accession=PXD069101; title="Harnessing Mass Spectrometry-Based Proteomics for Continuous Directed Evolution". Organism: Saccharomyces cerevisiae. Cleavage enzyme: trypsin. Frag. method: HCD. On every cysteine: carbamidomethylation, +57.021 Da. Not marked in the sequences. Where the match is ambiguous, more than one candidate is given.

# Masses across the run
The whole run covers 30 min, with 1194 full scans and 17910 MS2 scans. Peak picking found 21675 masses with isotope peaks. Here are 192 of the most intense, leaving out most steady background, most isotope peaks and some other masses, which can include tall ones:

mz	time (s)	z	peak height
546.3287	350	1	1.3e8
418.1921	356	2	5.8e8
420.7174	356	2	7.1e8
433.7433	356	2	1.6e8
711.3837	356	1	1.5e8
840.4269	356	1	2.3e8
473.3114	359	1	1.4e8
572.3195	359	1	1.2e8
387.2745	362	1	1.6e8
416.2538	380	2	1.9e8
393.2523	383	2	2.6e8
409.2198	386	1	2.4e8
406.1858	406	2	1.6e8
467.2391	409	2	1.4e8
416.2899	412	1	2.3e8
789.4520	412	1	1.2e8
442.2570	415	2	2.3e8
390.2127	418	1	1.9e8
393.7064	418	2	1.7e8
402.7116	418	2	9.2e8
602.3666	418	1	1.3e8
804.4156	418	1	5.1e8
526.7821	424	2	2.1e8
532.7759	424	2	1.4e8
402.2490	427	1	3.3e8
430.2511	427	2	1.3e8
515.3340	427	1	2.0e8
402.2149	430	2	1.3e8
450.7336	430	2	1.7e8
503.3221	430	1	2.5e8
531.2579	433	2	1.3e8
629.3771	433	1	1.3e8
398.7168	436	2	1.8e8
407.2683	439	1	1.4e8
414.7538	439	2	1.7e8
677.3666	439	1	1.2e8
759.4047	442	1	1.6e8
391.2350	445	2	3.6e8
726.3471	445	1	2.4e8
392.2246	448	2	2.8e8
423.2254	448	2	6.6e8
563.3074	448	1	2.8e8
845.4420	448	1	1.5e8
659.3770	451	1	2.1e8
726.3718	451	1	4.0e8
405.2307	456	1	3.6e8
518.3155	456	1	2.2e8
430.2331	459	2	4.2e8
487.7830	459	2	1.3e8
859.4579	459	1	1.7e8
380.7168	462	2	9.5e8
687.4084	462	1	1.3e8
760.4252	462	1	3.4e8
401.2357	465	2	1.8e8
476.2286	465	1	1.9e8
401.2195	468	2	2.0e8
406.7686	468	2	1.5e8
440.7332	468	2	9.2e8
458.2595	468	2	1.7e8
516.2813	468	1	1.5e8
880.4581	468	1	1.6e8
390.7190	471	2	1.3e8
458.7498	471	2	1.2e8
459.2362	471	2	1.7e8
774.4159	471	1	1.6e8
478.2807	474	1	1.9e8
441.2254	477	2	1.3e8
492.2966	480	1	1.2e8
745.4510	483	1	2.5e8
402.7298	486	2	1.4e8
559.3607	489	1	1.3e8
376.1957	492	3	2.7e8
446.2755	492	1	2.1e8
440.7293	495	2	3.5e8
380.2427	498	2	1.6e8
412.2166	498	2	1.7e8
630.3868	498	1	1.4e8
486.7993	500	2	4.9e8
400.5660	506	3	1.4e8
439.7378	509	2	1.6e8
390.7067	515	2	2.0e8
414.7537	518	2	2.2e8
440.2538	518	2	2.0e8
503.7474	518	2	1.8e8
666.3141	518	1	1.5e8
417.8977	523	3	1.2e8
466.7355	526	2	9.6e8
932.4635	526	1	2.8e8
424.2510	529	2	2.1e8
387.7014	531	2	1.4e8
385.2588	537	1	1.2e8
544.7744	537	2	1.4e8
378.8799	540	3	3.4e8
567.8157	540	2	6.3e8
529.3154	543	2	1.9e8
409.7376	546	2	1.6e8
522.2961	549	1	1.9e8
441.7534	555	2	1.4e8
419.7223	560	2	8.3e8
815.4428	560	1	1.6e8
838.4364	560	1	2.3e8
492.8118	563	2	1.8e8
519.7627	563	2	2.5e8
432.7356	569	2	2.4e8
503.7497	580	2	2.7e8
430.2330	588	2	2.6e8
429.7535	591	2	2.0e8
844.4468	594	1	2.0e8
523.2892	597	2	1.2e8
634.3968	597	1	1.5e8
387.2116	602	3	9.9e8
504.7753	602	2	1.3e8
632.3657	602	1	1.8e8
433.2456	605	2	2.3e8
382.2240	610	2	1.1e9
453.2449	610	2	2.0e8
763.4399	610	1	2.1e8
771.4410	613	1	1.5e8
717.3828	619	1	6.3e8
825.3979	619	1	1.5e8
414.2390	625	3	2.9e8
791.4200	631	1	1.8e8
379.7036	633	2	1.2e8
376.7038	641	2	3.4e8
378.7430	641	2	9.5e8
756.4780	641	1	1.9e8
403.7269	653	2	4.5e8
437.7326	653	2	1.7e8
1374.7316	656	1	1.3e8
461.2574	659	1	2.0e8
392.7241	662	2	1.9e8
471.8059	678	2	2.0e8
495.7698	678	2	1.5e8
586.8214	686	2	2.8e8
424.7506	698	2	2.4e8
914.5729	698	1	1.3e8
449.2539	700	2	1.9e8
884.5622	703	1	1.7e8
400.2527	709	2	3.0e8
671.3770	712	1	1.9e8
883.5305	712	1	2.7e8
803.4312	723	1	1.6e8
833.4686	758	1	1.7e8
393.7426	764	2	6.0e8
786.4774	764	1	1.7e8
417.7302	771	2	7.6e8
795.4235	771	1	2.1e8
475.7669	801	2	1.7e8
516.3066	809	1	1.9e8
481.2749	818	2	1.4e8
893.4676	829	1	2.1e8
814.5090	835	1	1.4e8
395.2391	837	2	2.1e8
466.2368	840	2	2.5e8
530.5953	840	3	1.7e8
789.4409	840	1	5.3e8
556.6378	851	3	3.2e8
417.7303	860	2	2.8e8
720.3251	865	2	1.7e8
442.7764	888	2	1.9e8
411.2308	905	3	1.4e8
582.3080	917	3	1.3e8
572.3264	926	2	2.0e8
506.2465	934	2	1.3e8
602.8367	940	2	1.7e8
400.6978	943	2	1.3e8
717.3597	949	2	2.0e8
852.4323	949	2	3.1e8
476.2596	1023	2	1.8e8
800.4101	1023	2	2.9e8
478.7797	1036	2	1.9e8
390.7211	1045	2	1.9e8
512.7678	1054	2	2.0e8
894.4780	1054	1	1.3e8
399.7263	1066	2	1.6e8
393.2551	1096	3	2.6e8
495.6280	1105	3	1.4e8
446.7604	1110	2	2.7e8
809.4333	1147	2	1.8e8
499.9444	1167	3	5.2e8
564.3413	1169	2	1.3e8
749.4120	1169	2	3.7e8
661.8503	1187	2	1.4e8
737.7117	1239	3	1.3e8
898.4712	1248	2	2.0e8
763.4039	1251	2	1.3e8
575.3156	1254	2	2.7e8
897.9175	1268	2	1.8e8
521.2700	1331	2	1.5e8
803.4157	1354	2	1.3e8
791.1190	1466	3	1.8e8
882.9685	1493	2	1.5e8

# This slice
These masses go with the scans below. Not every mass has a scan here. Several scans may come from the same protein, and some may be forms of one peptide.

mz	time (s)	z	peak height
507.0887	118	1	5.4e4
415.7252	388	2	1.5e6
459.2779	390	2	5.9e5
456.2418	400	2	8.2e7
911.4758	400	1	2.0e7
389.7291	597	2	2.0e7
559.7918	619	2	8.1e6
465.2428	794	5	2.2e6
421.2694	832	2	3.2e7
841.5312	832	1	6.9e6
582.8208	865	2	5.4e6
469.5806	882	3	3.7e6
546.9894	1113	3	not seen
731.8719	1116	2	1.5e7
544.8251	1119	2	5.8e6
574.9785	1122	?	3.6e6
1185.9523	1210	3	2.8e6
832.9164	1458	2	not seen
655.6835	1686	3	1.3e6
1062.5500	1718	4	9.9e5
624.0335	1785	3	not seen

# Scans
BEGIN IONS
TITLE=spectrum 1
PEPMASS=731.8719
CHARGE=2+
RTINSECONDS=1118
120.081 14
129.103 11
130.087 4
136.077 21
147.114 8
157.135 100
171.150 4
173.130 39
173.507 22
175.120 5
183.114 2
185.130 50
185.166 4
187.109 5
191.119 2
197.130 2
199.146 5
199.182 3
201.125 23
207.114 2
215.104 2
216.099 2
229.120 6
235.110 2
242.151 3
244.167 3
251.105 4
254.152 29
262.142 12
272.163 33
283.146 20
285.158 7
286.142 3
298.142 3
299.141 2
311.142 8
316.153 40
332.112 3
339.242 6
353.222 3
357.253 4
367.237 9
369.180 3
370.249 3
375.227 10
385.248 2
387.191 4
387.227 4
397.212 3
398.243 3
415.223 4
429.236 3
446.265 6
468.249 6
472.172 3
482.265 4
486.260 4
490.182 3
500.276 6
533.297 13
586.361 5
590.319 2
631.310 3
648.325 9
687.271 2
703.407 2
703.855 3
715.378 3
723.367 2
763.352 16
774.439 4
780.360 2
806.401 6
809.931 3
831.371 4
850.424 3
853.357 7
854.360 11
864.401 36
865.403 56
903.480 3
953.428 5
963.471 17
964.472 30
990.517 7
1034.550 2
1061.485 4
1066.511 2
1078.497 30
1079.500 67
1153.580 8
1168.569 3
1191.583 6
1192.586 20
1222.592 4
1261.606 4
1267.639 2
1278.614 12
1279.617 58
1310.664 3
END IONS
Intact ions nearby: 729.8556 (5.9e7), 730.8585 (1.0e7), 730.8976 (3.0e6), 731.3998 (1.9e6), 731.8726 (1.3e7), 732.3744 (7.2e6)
Candidates:
- AISLDVTDDSALDK (99%)
Protein: Saccharopine dehydrogenase [NADP(+), L-glutamate-forming] (LYS9, P38999)
Identified fragments: {"a2": 157.135, "b2": 185.130, "int(SLD)": 316.153, "y8": 864.401, "b3": 272.163, "y10": 1078.497, "b3-18": 254.152, "y9": 963.471, "y7": 763.352, "y5": 533.297, "y12": 1278.614, "y2": 262.142, "y1-18": 129.103, "y3": 375.227, "y6": 648.325, "b4-18": 367.237, "y1": 147.114, "y4": 446.265, "b5": 500.276, "y11": 1191.583, "int(SLDV)": 415.223, "y1-17": 130.087, "a4": 357.253, "b5-18": 482.265, "int(DSAL)": 387.191, "int(TDD)": 332.112, "int(SLD-18)": 298.142, "y4-17": 429.236, "a3": 244.167, "b4": 385.248}

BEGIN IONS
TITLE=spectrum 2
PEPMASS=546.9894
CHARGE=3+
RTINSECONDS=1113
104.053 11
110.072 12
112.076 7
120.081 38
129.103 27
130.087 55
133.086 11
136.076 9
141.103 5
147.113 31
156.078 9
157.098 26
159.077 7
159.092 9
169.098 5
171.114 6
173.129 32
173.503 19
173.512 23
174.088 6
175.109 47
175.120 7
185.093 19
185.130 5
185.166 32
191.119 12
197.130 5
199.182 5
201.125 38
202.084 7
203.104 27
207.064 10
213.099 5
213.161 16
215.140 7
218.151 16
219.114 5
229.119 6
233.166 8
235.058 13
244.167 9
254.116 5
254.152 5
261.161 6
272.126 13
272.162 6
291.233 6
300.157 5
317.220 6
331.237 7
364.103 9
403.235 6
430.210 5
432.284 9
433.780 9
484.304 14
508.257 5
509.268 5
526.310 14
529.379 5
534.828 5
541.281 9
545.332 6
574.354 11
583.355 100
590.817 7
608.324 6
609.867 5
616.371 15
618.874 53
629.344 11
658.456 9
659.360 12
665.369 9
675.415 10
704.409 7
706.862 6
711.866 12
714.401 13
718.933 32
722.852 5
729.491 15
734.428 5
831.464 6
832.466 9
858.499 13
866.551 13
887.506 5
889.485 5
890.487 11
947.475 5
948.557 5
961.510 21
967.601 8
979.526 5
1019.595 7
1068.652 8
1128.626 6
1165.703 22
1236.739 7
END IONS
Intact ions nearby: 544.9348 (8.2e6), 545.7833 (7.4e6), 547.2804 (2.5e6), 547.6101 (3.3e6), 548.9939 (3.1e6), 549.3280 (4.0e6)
Candidates:
- TTSLAPTTHALITLAK (99%)
Protein: Protein PET18 (PET18, P25362)
Identified fragments: {"y11(2+)": 583.355, "y1-17": 130.087, "y12(2+)": 618.874, "a2": 175.109, "y2-17": 201.125, "y14(2+)": 718.933, "y1": 147.113, "b2": 203.104, "y1-18": 129.103, "y11": 1165.703, "b2-18": 185.093, "y2": 218.151, "y7": 729.491, "y9(2+)": 484.304, "y10-17(2+)": 526.310, "b3-18": 272.126, "y8": 866.551, "H immonium": 110.072, "y11-18(2+)": 574.354, "y13(2+)": 675.415, "y6": 658.456, "y4": 432.284, "y8(2+)": 433.780, "y9": 967.601, "y10": 1068.652, "int(IT)": 215.140, "y12": 1236.739, "y3": 331.237, "int(SLA)": 272.162, "int(PTTHA)": 508.257, "int(AP)": 169.098, "int(SLA-18)": 254.152, "int(IT-18)": 197.130, "y12-18(2+)": 609.867, "int(AP-28)": 141.103, "int(PTT)": 300.157, "y10(2+)": 534.828, "int(LA)": 185.130}

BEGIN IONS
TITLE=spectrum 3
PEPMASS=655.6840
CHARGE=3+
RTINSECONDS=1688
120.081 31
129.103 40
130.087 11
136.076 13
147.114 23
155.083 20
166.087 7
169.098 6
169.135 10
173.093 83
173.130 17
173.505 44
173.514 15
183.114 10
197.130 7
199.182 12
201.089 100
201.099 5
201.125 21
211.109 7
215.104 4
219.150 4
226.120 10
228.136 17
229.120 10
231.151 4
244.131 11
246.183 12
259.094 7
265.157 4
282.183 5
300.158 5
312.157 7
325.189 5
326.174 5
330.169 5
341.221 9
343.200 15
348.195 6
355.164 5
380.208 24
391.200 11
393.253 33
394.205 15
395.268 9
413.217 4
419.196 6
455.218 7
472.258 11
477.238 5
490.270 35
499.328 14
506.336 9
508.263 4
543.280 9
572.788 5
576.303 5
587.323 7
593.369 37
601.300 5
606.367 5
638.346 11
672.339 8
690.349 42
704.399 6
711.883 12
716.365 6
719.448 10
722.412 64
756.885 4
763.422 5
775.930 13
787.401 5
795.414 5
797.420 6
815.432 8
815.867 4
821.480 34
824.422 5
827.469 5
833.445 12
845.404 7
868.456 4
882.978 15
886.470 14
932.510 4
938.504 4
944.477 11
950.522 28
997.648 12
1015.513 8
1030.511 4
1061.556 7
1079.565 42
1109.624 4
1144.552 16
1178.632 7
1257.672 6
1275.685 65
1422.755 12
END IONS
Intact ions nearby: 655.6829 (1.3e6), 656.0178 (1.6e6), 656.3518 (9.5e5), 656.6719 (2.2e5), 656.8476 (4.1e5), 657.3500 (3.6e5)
Candidates:
- AEVDKFPVEEVESIFVK (99%)
Protein: Protein PET18 (PET18, P25362)
Identified fragments: {"b2": 201.089, "a2": 173.093, "y11": 1275.685, "y6": 722.412, "b6": 690.349, "y9": 1079.565, "y1-18": 129.103, "y5": 593.369, "int(VDKF)": 490.270, "y7": 821.480, "y3": 393.253, "F immonium": 120.081, "y8": 950.522, "y1": 147.114, "int(SI)": 201.125, "int(SI-28)": 173.130, "b10": 1144.552, "int(VDK)": 343.200, "y15(2+)": 882.978, "b7(2+)": 394.205, "b8": 886.470, "y13(2+)": 775.930, "y2": 246.183, "y14(2+)": 833.445, "y12": 1422.755, "y12(2+)": 711.883, "y11(2+)": 638.346, "int(DKF)": 391.200, "int(DK)": 244.131, "y1-17": 130.087, "int(EV)": 229.120, "int(SI-18)": 183.114, "y4": 506.336, "b5": 543.280, "b9": 1015.513, "b6-18": 672.339, "y10": 1178.632, "y9-18": 1061.556, "int(EV-18)": 211.109, "int(ESI-18)": 312.157, "int(EE)": 259.094, "int(PVEE)": 455.218, "y3(2+)": 197.130, "y6-18": 704.399, "y11-18": 1257.672, "int(SIF)": 348.195, "int(PVE)": 326.174, "b3": 300.158, "int(ESIF)": 477.238, "b7": 787.401, "b10(2+)": 572.788, "int(ESI)": 330.169, "y8-18": 932.510, "y16-18(2+)": 938.504, "int(VD)": 215.104, "b9(2+)": 508.263, "b8-18": 868.456}

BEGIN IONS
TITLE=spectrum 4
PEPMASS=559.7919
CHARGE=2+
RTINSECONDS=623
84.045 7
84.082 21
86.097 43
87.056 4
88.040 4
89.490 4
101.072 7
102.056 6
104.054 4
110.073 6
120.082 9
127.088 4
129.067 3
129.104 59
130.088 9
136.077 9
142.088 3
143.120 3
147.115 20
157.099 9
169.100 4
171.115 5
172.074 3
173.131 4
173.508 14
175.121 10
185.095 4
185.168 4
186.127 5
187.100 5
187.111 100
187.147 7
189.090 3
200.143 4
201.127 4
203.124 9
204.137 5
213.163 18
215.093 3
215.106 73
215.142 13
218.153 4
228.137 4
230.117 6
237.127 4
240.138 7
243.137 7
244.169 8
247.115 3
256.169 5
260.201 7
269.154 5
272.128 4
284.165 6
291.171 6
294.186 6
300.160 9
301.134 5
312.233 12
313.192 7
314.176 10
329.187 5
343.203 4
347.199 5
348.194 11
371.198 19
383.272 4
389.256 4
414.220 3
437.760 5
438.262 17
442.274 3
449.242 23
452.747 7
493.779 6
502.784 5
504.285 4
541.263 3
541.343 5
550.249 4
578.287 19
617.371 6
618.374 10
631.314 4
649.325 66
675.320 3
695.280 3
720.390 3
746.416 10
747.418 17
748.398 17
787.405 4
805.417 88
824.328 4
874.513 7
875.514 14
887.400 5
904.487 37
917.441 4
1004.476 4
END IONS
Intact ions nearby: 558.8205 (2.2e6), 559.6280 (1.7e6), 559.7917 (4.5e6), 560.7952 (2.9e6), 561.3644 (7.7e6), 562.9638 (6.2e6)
Candidates:
- DVVGVAETGSGK (99%)
Protein: ATP-dependent RNA helicase DBP3 (DBP3, P20447)
Identified fragments: {"a2": 187.111, "y9": 805.417, "b2": 215.106, "y7": 649.325, "y1-18": 129.104, "y10": 904.487, "y5": 449.242, "K-17 immonium": 84.082, "y1": 147.115, "b4": 371.198, "y6": 578.287, "y8": 748.398, "y4": 348.194, "b3": 314.176, "y1-17": 130.088, "int(VG)": 157.099, "int(VAE)": 300.160, "E-18 immonium": 84.045, "y10(2+)": 452.747, "y3": 291.171, "E immonium": 102.056, "int(VVG)": 256.169, "y2": 204.137, "int(VA)": 171.115, "y2-18": 186.127, "int(GVA)": 228.137, "a1": 88.040, "y9-18": 787.405, "y7-18": 631.314, "a4": 343.203, "int(VA-28)": 143.120}

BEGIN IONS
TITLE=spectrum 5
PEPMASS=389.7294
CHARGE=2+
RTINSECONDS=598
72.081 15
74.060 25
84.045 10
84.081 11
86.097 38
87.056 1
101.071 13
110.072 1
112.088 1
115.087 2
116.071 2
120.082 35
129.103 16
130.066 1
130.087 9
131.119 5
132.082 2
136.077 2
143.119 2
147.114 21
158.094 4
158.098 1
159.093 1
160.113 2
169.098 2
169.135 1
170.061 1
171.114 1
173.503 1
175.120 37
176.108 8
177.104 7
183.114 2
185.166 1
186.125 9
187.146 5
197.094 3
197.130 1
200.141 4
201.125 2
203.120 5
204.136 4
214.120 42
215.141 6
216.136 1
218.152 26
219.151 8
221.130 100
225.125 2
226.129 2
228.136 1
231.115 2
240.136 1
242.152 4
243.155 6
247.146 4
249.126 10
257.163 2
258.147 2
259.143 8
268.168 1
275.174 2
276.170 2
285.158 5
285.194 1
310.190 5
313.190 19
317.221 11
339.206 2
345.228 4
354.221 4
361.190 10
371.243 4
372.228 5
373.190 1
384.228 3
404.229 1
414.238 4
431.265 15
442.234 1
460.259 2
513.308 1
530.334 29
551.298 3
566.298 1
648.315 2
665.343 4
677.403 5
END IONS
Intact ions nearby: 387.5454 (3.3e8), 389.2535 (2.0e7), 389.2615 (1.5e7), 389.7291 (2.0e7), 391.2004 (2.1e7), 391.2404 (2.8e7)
Candidates:
- TFVNVAK (90%)
Protein: Hydroxymethylglutaryl-CoA synthase (ERG13, P54839)
Identified fragments: {"a2": 221.130, "int(VN)": 214.120, "F immonium": 120.082, "y5": 530.334, "y2": 218.152, "a1": 74.060, "y1": 147.114, "int(VNV)": 313.190, "y1-18": 129.103, "V immonium": 72.081, "y4": 431.265, "y3": 317.221, "K-17 immonium": 84.081, "b2": 249.126, "int(FVN)": 361.190, "int(VN-28)": 186.125, "y1-17": 130.087, "int(FV-28)": 219.151, "y6": 677.403, "int(NVA)": 285.158, "y2-18": 200.141, "y4-17": 414.238, "int(FV)": 247.146, "int(VNVA)": 384.228, "int(VA-28)": 143.119, "y6(2+)": 339.206, "int(FVNV)": 460.259, "y2-17": 201.125, "b2-18": 231.115, "y4(2+)": 216.136, "N immonium": 87.056, "int(VA)": 171.114, "y5-17": 513.308}

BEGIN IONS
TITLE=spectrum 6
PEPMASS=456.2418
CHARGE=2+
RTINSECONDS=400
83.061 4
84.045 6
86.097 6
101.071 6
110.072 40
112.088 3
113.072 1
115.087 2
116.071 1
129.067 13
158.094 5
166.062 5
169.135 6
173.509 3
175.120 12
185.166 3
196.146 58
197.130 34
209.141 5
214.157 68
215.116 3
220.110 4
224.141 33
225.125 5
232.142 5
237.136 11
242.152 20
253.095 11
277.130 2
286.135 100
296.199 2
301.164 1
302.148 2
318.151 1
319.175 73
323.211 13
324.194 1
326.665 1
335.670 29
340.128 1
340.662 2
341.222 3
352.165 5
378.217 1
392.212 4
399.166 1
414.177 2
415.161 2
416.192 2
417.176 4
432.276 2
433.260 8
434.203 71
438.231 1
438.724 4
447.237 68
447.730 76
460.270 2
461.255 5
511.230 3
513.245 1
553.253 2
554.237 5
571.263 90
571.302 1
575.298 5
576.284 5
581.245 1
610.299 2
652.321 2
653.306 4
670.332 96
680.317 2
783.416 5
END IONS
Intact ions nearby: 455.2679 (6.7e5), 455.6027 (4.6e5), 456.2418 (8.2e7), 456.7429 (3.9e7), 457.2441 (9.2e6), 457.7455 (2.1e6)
Candidates:
- QIVHDSGR (99%)
Protein: Large ribosomal subunit protein uL2B (RPL2B, P0CX46)
Identified fragments: {"y5(2+)": 286.135, "y6": 670.332, "y5": 571.263, "precursor-17(2+)": 447.730, "y3": 319.175, "y4": 434.203, "a2": 214.157, "precursor-18(2+)": 447.237, "H immonium": 110.072, "b2-18": 224.141, "y6(2+)": 335.670, "b2": 242.152, "b3-18": 323.211, "y1": 175.120, "int(HD)": 253.095, "int(VH)": 237.136, "Q-17 immonium": 84.045, "L/I immonium": 86.097, "a1": 101.071, "b4-17": 461.255, "int(VH-28)": 209.141, "y7": 783.416, "y5-17": 554.237, "b5-18": 575.298, "int(VHD)": 352.165, "b5-17": 576.284, "y1-17": 158.094, "b2-17": 225.125, "y2": 232.142, "y7(2+)": 392.212, "y6-17": 653.306, "y4-17": 417.176, "b3": 341.222, "R-17 immonium": 112.088, "y2-17": 215.116, "y5-18": 553.253, "b4-18": 460.270, "y3-17": 302.148, "y4-18": 416.192, "y5-18(2+)": 277.130, "y6-18": 652.321, "b3-17": 324.194, "y3-18": 301.164, "y6-18(2+)": 326.665, "int(HDS)": 340.128}

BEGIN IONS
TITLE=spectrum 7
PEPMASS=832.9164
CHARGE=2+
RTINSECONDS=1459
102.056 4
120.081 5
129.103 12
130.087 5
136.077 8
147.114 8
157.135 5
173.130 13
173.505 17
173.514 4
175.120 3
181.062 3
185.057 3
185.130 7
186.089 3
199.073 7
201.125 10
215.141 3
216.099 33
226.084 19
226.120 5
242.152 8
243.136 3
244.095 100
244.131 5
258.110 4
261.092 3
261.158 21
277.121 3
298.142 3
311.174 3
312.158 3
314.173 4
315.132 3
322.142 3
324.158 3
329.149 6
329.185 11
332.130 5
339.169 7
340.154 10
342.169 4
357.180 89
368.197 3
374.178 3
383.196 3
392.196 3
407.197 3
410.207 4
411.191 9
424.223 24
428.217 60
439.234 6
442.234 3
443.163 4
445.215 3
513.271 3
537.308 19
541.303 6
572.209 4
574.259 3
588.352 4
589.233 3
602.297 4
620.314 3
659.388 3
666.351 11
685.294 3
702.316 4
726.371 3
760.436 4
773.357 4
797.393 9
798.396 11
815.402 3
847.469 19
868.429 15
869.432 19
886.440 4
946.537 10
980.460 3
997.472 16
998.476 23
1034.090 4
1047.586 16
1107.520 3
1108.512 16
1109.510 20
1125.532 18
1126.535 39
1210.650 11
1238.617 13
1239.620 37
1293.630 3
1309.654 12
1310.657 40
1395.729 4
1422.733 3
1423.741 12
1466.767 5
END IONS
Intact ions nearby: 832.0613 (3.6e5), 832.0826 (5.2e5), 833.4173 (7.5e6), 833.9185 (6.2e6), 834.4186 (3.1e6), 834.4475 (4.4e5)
Candidates: no confident match

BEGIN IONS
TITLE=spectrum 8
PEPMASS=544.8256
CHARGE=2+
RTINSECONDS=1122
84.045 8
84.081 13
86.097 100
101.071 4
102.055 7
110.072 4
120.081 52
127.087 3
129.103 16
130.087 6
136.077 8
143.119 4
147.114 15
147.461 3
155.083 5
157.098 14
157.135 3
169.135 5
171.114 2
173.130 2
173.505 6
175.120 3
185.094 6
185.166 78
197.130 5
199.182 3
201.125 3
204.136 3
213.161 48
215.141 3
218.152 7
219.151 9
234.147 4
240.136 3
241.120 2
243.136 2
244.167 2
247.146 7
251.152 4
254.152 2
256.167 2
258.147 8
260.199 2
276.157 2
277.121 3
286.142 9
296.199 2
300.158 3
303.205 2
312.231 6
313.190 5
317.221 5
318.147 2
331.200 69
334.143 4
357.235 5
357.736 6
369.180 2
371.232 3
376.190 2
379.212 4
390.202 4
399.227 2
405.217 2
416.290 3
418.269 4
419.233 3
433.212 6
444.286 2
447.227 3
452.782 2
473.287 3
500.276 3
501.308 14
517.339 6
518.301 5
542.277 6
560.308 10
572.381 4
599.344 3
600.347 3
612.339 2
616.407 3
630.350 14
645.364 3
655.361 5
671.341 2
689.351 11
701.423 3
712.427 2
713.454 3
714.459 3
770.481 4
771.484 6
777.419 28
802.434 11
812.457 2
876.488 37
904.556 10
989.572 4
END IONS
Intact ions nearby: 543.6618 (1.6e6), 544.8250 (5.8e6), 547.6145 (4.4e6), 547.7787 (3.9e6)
Candidates:
- VIVFEGIPSK (99%)
Protein: Translation initiation factor RLI1 (RLI1, Q03195)
Identified fragments: {"L/I immonium": 86.097, "a2": 185.166, "y3": 331.200, "F immonium": 120.081, "b2": 213.161, "y8": 876.488, "y7": 777.419, "y1-18": 129.103, "y1": 147.114, "int(PS-28)": 157.098, "y6": 630.350, "y5": 501.308, "K-17 immonium": 84.081, "int(VF-28)": 219.151, "E-18 immonium": 84.045, "int(VF)": 247.146, "E immonium": 102.055, "int(PS)": 185.094, "b3": 312.231, "int(VFEG)": 433.212, "y1-17": 130.087, "y3-18": 313.190, "y2": 234.147, "int(FEG)": 334.143, "int(GI-28)": 143.119, "y9": 989.572, "int(FEGI)": 447.227, "int(EGI)": 300.158, "int(FE)": 277.121, "b6": 645.364, "y6-18": 612.339, "y4": 444.286, "int(VFE)": 376.190, "int(GI)": 171.114}

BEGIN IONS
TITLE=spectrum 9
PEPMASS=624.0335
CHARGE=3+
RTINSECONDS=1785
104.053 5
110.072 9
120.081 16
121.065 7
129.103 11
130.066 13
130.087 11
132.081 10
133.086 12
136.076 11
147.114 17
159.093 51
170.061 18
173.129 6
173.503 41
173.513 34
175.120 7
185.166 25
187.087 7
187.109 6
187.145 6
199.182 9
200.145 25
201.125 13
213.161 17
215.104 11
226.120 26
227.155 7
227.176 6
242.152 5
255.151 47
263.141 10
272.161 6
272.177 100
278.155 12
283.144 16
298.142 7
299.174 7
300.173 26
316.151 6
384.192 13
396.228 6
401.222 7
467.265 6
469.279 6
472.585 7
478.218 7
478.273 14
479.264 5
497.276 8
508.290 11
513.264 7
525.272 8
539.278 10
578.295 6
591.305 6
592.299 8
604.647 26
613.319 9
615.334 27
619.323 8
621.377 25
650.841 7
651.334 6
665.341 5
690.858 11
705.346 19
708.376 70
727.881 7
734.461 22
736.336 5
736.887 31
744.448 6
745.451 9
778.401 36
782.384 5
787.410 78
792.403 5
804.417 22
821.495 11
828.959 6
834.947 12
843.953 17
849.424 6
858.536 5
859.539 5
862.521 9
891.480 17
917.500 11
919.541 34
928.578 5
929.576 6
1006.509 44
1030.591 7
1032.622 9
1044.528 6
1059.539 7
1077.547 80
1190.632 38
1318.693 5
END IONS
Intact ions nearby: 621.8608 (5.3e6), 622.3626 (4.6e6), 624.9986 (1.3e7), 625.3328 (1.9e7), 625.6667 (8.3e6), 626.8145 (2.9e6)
Candidates:
- VIIQQGVTILVNLSEDK as its M+1 isotope (90%)
Protein: Protein HGH1 (HGH1, P48362)
Identified fragments: {"a2": 185.166, "b6-18": 621.377, "y7": 804.417, "y6": 705.346, "y1": 147.114, "b2": 213.161, "y8": 917.500, "y1-18": 129.103, "y1-17": 130.087, "b8-18": 821.495, "y4": 478.218, "y9": 1030.591, "y5": 591.305, "y15(2+)": 828.959}

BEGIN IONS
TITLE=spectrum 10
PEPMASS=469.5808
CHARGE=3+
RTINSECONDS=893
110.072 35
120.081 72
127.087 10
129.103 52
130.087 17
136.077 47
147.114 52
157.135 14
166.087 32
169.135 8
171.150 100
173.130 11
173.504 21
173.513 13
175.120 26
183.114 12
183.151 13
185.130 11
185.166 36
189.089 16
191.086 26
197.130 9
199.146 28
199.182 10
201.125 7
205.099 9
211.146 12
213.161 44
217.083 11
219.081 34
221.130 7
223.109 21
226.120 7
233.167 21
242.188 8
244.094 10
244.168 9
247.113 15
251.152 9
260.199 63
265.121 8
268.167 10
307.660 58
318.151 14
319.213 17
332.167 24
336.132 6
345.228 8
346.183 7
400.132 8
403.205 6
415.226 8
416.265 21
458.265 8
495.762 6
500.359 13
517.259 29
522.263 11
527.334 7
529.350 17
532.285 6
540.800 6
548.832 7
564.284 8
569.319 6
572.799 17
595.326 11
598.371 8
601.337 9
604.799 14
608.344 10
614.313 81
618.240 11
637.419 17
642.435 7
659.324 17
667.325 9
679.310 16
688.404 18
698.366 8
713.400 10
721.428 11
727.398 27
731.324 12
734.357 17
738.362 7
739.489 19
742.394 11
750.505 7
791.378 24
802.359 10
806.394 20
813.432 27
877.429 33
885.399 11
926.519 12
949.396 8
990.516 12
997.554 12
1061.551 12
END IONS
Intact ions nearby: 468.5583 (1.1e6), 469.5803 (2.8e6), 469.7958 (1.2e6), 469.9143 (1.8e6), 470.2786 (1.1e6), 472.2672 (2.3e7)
Candidates:
- VVM[+15.9949]ALAFHM[+15.9949]DIK (99%)
Protein: ATP-dependent RNA helicase eIF4A (TIF1, P10081)
Identified fragments: {"a2": 171.150, "F immonium": 120.081, "y2": 260.199, "y1": 147.114, "y1-18": 129.103, "H immonium": 110.072, "y7": 877.429, "b2": 199.146, "y7-64": 813.432, "int(M[+15.9949]AL)": 332.167, "y6": 806.394, "y10-64(2+)": 572.799, "y5": 659.324, "y1-17": 130.087, "y10(2+)": 604.799, "int(VM[+15.9949]A)": 318.151, "y8": 990.516, "y9": 1061.551, "y8-64": 926.519, "y9-64": 997.554, "y6-64": 742.394, "y4": 522.263, "y5-64": 595.326, "b6": 601.337, "int(HM[+15.9949]D)": 400.132, "y4-64": 458.265, "y2-18": 242.188, "b3": 346.183, "y8(2+)": 495.762, "int(M[+15.9949]ALA)": 403.205}

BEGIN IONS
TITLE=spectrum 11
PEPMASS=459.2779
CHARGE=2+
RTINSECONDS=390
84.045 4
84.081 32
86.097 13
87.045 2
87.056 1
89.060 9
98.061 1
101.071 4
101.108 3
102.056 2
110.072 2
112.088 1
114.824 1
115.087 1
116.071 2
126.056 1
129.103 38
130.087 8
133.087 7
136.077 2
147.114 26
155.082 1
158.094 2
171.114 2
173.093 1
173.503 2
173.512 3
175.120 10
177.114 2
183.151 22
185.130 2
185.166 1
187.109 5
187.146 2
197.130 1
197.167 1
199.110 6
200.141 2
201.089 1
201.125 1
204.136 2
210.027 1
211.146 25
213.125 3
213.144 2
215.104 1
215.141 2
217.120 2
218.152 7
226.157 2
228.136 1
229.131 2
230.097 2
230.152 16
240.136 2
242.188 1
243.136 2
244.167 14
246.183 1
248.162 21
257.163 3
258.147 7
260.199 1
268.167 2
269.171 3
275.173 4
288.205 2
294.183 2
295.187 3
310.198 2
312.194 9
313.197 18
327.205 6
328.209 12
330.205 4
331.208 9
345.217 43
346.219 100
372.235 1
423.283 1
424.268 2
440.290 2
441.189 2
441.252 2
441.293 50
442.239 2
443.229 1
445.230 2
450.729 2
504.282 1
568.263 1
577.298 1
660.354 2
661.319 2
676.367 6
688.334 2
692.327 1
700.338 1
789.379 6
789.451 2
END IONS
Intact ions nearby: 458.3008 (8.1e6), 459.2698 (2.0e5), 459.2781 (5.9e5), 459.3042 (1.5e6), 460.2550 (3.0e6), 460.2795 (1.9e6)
Candidates:
- KLTAATNAK (80%)
Protein: Pyruvate decarboxylase isozyme 1 (PDC1, P06169), if the peptide is right
Identified fragments: {"y1-18": 129.103, "K-17 immonium": 84.081, "y1": 147.114, "L/I immonium": 86.097, "y1-17": 130.087, "y2": 218.152, "y7": 676.367, "a1": 101.108, "y2-18": 200.141, "y8": 789.451, "y2-17": 201.125, "N immonium": 87.056, "b2": 242.188, "y5": 504.282}

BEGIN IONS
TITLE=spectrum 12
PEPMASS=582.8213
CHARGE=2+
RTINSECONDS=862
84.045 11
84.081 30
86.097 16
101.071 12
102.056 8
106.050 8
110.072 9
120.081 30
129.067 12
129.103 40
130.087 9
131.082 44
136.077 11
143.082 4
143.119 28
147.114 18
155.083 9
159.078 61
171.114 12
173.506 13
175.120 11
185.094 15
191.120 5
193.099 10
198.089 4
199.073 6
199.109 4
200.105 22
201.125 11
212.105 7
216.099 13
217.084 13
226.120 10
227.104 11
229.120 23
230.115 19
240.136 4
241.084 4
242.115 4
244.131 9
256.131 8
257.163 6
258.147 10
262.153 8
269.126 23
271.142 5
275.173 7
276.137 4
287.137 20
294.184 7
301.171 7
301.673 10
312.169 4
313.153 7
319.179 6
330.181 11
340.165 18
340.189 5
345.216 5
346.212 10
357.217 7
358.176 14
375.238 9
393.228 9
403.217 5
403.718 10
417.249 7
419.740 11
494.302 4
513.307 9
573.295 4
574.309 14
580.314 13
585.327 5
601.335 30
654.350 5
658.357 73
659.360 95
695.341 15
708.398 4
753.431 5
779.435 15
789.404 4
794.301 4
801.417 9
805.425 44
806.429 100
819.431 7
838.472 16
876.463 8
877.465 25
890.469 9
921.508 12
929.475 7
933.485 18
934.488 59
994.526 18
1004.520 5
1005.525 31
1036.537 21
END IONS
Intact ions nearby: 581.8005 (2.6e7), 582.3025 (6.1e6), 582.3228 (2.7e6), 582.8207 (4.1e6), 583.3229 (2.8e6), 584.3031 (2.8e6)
Candidates:
- KDLLDYAAQK (99%)
Protein: Argininosuccinate synthase (ARG1, P22768)
Identified fragments: {"y1-18": 129.103, "K-17 immonium": 84.081, "y9": 1036.537, "y1": 147.114, "L/I immonium": 86.097, "y6": 695.341, "precursor-17(2+)": 574.309, "y5": 580.314, "y8": 921.508, "Q immonium": 101.071, "Y immonium": 136.077, "b2-17": 227.104, "Q-17 immonium": 84.045, "b2-18": 226.120, "y3": 346.212, "y2-17": 258.147, "b7-18": 801.417, "b8": 890.469, "y1-17": 130.087, "b2": 244.131, "b7": 819.431, "y2": 275.173, "y4": 417.249, "b3": 357.217, "y2-18": 257.163, "b3-17": 340.189, "b5": 585.327}

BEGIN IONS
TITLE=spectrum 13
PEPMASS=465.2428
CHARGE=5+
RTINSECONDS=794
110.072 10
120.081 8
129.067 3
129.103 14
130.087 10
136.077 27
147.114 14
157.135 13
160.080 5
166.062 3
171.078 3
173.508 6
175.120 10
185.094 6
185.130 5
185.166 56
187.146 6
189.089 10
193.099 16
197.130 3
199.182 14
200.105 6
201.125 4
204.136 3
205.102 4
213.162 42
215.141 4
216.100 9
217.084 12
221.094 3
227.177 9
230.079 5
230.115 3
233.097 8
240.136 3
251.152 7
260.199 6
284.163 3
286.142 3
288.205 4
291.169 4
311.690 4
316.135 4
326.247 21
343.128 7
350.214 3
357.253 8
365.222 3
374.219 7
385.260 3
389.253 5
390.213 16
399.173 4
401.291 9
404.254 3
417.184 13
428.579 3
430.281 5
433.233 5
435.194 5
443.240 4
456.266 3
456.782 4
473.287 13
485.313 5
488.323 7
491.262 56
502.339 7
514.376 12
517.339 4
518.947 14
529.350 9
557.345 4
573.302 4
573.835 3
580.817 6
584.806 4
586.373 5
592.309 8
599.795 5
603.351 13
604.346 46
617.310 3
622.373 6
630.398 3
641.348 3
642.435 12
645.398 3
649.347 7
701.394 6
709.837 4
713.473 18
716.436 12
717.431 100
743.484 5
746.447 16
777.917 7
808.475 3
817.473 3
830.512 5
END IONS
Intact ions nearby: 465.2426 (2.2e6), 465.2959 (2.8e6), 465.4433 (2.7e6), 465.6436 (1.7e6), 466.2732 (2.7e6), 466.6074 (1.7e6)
Candidates:
- MTTTIGYGSLHAGSHSVHGAPLK (99%)
Protein: Transketolase 1 (TKL1, P23254)
Identified fragments: {"Y immonium": 136.077, "y16(3+)": 518.947, "y1-18": 129.103, "y1": 147.114, "b4-18": 417.184, "y1-17": 130.087, "H immonium": 110.072, "b2": 233.097, "y18(3+)": 592.309, "y3": 357.253, "y13(2+)": 649.347, "y16(2+)": 777.917, "y12(2+)": 580.817, "y6": 622.373, "y2": 260.199, "b4": 435.194, "y13(3+)": 433.233, "y5": 485.313, "y17(3+)": 573.302, "y6(2+)": 311.690, "b3-18": 316.135, "a2": 205.102, "y8": 808.475, "b12(2+)": 617.310}
Probably co-isolated: SEAQIILR, charge 2, m/z 465.28; its peaks: y1 175.120, b2 217.084, y2 288.205, y3 401.291, y4 514.376, y5 642.435, y6 713.473

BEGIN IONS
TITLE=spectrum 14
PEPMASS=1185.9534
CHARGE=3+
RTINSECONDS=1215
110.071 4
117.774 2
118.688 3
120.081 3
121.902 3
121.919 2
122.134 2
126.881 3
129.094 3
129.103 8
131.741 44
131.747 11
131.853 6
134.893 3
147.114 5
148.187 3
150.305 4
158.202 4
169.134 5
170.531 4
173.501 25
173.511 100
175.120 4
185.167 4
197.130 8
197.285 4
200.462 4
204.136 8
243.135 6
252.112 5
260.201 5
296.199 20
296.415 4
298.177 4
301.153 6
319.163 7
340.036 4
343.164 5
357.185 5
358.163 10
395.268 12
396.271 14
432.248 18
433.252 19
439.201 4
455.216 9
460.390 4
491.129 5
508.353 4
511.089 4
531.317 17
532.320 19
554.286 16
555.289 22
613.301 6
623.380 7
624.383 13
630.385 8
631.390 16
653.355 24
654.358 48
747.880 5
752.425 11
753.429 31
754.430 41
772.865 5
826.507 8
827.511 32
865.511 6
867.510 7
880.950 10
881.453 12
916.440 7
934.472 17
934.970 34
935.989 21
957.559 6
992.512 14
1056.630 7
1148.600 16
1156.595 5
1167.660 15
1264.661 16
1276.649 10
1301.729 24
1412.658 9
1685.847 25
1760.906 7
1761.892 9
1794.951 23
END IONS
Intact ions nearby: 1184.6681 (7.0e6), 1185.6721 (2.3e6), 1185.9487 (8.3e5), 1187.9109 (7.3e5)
Candidates: no reliable match

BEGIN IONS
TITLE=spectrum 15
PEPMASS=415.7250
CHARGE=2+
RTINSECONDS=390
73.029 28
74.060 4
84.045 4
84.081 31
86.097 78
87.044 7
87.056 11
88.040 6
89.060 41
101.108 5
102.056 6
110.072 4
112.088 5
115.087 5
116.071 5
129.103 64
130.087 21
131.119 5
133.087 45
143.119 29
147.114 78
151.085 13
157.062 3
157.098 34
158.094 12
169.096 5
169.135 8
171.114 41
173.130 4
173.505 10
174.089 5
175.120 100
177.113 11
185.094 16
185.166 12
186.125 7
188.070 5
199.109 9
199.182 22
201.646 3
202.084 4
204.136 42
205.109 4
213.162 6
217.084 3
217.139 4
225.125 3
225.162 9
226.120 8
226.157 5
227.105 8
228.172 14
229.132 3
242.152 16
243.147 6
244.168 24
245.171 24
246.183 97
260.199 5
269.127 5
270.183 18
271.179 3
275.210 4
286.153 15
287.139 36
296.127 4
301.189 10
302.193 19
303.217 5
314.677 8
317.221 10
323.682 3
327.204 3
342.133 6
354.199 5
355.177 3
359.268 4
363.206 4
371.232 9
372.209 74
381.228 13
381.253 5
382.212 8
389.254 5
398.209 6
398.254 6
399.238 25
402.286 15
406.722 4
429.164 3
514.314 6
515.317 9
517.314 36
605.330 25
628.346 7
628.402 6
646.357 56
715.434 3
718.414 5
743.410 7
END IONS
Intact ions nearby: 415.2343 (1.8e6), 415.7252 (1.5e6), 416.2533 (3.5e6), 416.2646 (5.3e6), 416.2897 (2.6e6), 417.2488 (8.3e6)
Candidates:
- SPEDVKR (99%)
Protein: Translation initiation factor RLI1 (RLI1, Q03195)
Identified fragments: {"y1": 175.120, "y6(2+)": 372.209, "y5": 646.357, "y4": 517.314, "a2": 157.098, "K-17 immonium": 84.081, "b2": 185.094, "y3": 402.286, "y1-17": 158.094, "y5-18(2+)": 314.677, "y6": 743.410, "y5-18": 628.346, "int(PED)": 342.133, "E immonium": 102.056, "D immonium": 88.040, "y2": 303.217, "R-17 immonium": 112.088, "K immonium": 101.108, "E-18 immonium": 84.045, "b3-18": 296.127, "precursor-18(2+)": 406.722, "y6-18(2+)": 363.206, "y5(2+)": 323.682, "b4": 429.164}

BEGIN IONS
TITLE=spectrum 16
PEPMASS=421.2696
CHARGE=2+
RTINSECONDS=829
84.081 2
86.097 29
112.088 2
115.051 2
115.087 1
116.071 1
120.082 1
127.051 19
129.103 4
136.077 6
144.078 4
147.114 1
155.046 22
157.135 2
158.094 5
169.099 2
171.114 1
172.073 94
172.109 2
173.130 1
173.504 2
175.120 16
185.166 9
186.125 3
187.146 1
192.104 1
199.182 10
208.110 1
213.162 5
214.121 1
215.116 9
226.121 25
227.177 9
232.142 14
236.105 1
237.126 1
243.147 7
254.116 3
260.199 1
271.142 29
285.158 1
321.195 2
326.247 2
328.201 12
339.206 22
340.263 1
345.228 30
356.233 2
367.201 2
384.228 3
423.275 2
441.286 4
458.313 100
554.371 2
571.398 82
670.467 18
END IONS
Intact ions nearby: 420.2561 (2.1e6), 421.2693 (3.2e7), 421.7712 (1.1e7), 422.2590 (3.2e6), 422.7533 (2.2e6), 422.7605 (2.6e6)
Candidates:
- GNVIILGR (99%)
Protein: Argininosuccinate synthase (ARG1, P22768)
Identified fragments: {"y4": 458.313, "b2": 172.073, "y5": 571.398, "y3": 345.228, "b3": 271.142, "L/I immonium": 86.097, "b2-17": 155.046, "y6": 670.467, "y1": 175.120, "y2": 232.142, "y3-17": 328.201, "int(II-28)": 199.182, "int(VI-28)": 185.166, "y2-17": 215.116, "int(II)": 227.177, "a3": 243.147, "y1-17": 158.094, "int(VI)": 213.162, "a2": 144.078, "y4-17": 441.286, "b3-17": 254.116, "int(NV-28)": 186.125, "b4": 384.228, "b4-17": 367.201, "R-17 immonium": 112.088, "a4": 356.233, "int(VII)": 326.247, "y5-17": 554.371, "int(NV)": 214.121, "int(LG)": 171.114, "int(IIL)": 340.263}

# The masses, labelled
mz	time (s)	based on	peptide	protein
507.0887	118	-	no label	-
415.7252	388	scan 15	SPEDVKR	RLI1
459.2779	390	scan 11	KLTAATNAK (uncertain)	PDC1, if the peptide is right
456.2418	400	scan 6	QIVHDSGR	RPL2B
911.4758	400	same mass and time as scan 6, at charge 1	QIVHDSGR	RPL2B
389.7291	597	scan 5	TFVNVAK	ERG13
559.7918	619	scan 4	DVVGVAETGSGK	DBP3
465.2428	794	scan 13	MTTTIGYGSLHAGSHSVHGAPLK	TKL1
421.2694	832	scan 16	GNVIILGR	ARG1
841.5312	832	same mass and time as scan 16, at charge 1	GNVIILGR	ARG1
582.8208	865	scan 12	KDLLDYAAQK	ARG1
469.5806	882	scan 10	VVM[+15.9949]ALAFHM[+15.9949]DIK	TIF1
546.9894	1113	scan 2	TTSLAPTTHALITLAK	PET18
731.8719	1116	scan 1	AISLDVTDDSALDK	LYS9
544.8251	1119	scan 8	VIVFEGIPSK	RLI1
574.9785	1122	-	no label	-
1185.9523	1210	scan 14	no label	-
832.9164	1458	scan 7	no label	-
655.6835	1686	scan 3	AEVDKFPVEEVESIFVK	PET18
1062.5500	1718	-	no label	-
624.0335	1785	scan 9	VIIQQGVTILVNLSEDK as its M+1 isotope	HGH1

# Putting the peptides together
- Scans 2 and 3: 2 peptides of Protein PET18 (PET18, P25362). These scans cover residues 59-74 and 184-200 of its 215 residues.
- Scans 8 and 15: 2 peptides of Translation initiation factor RLI1 (RLI1, Q03195). These scans cover residues 198-204 and 538-547 of its 608 residues.
- Scans 12 and 16: 2 peptides of Argininosuccinate synthase (ARG1, P22768). These scans cover residues 157-166 and 360-367 of its 420 residues.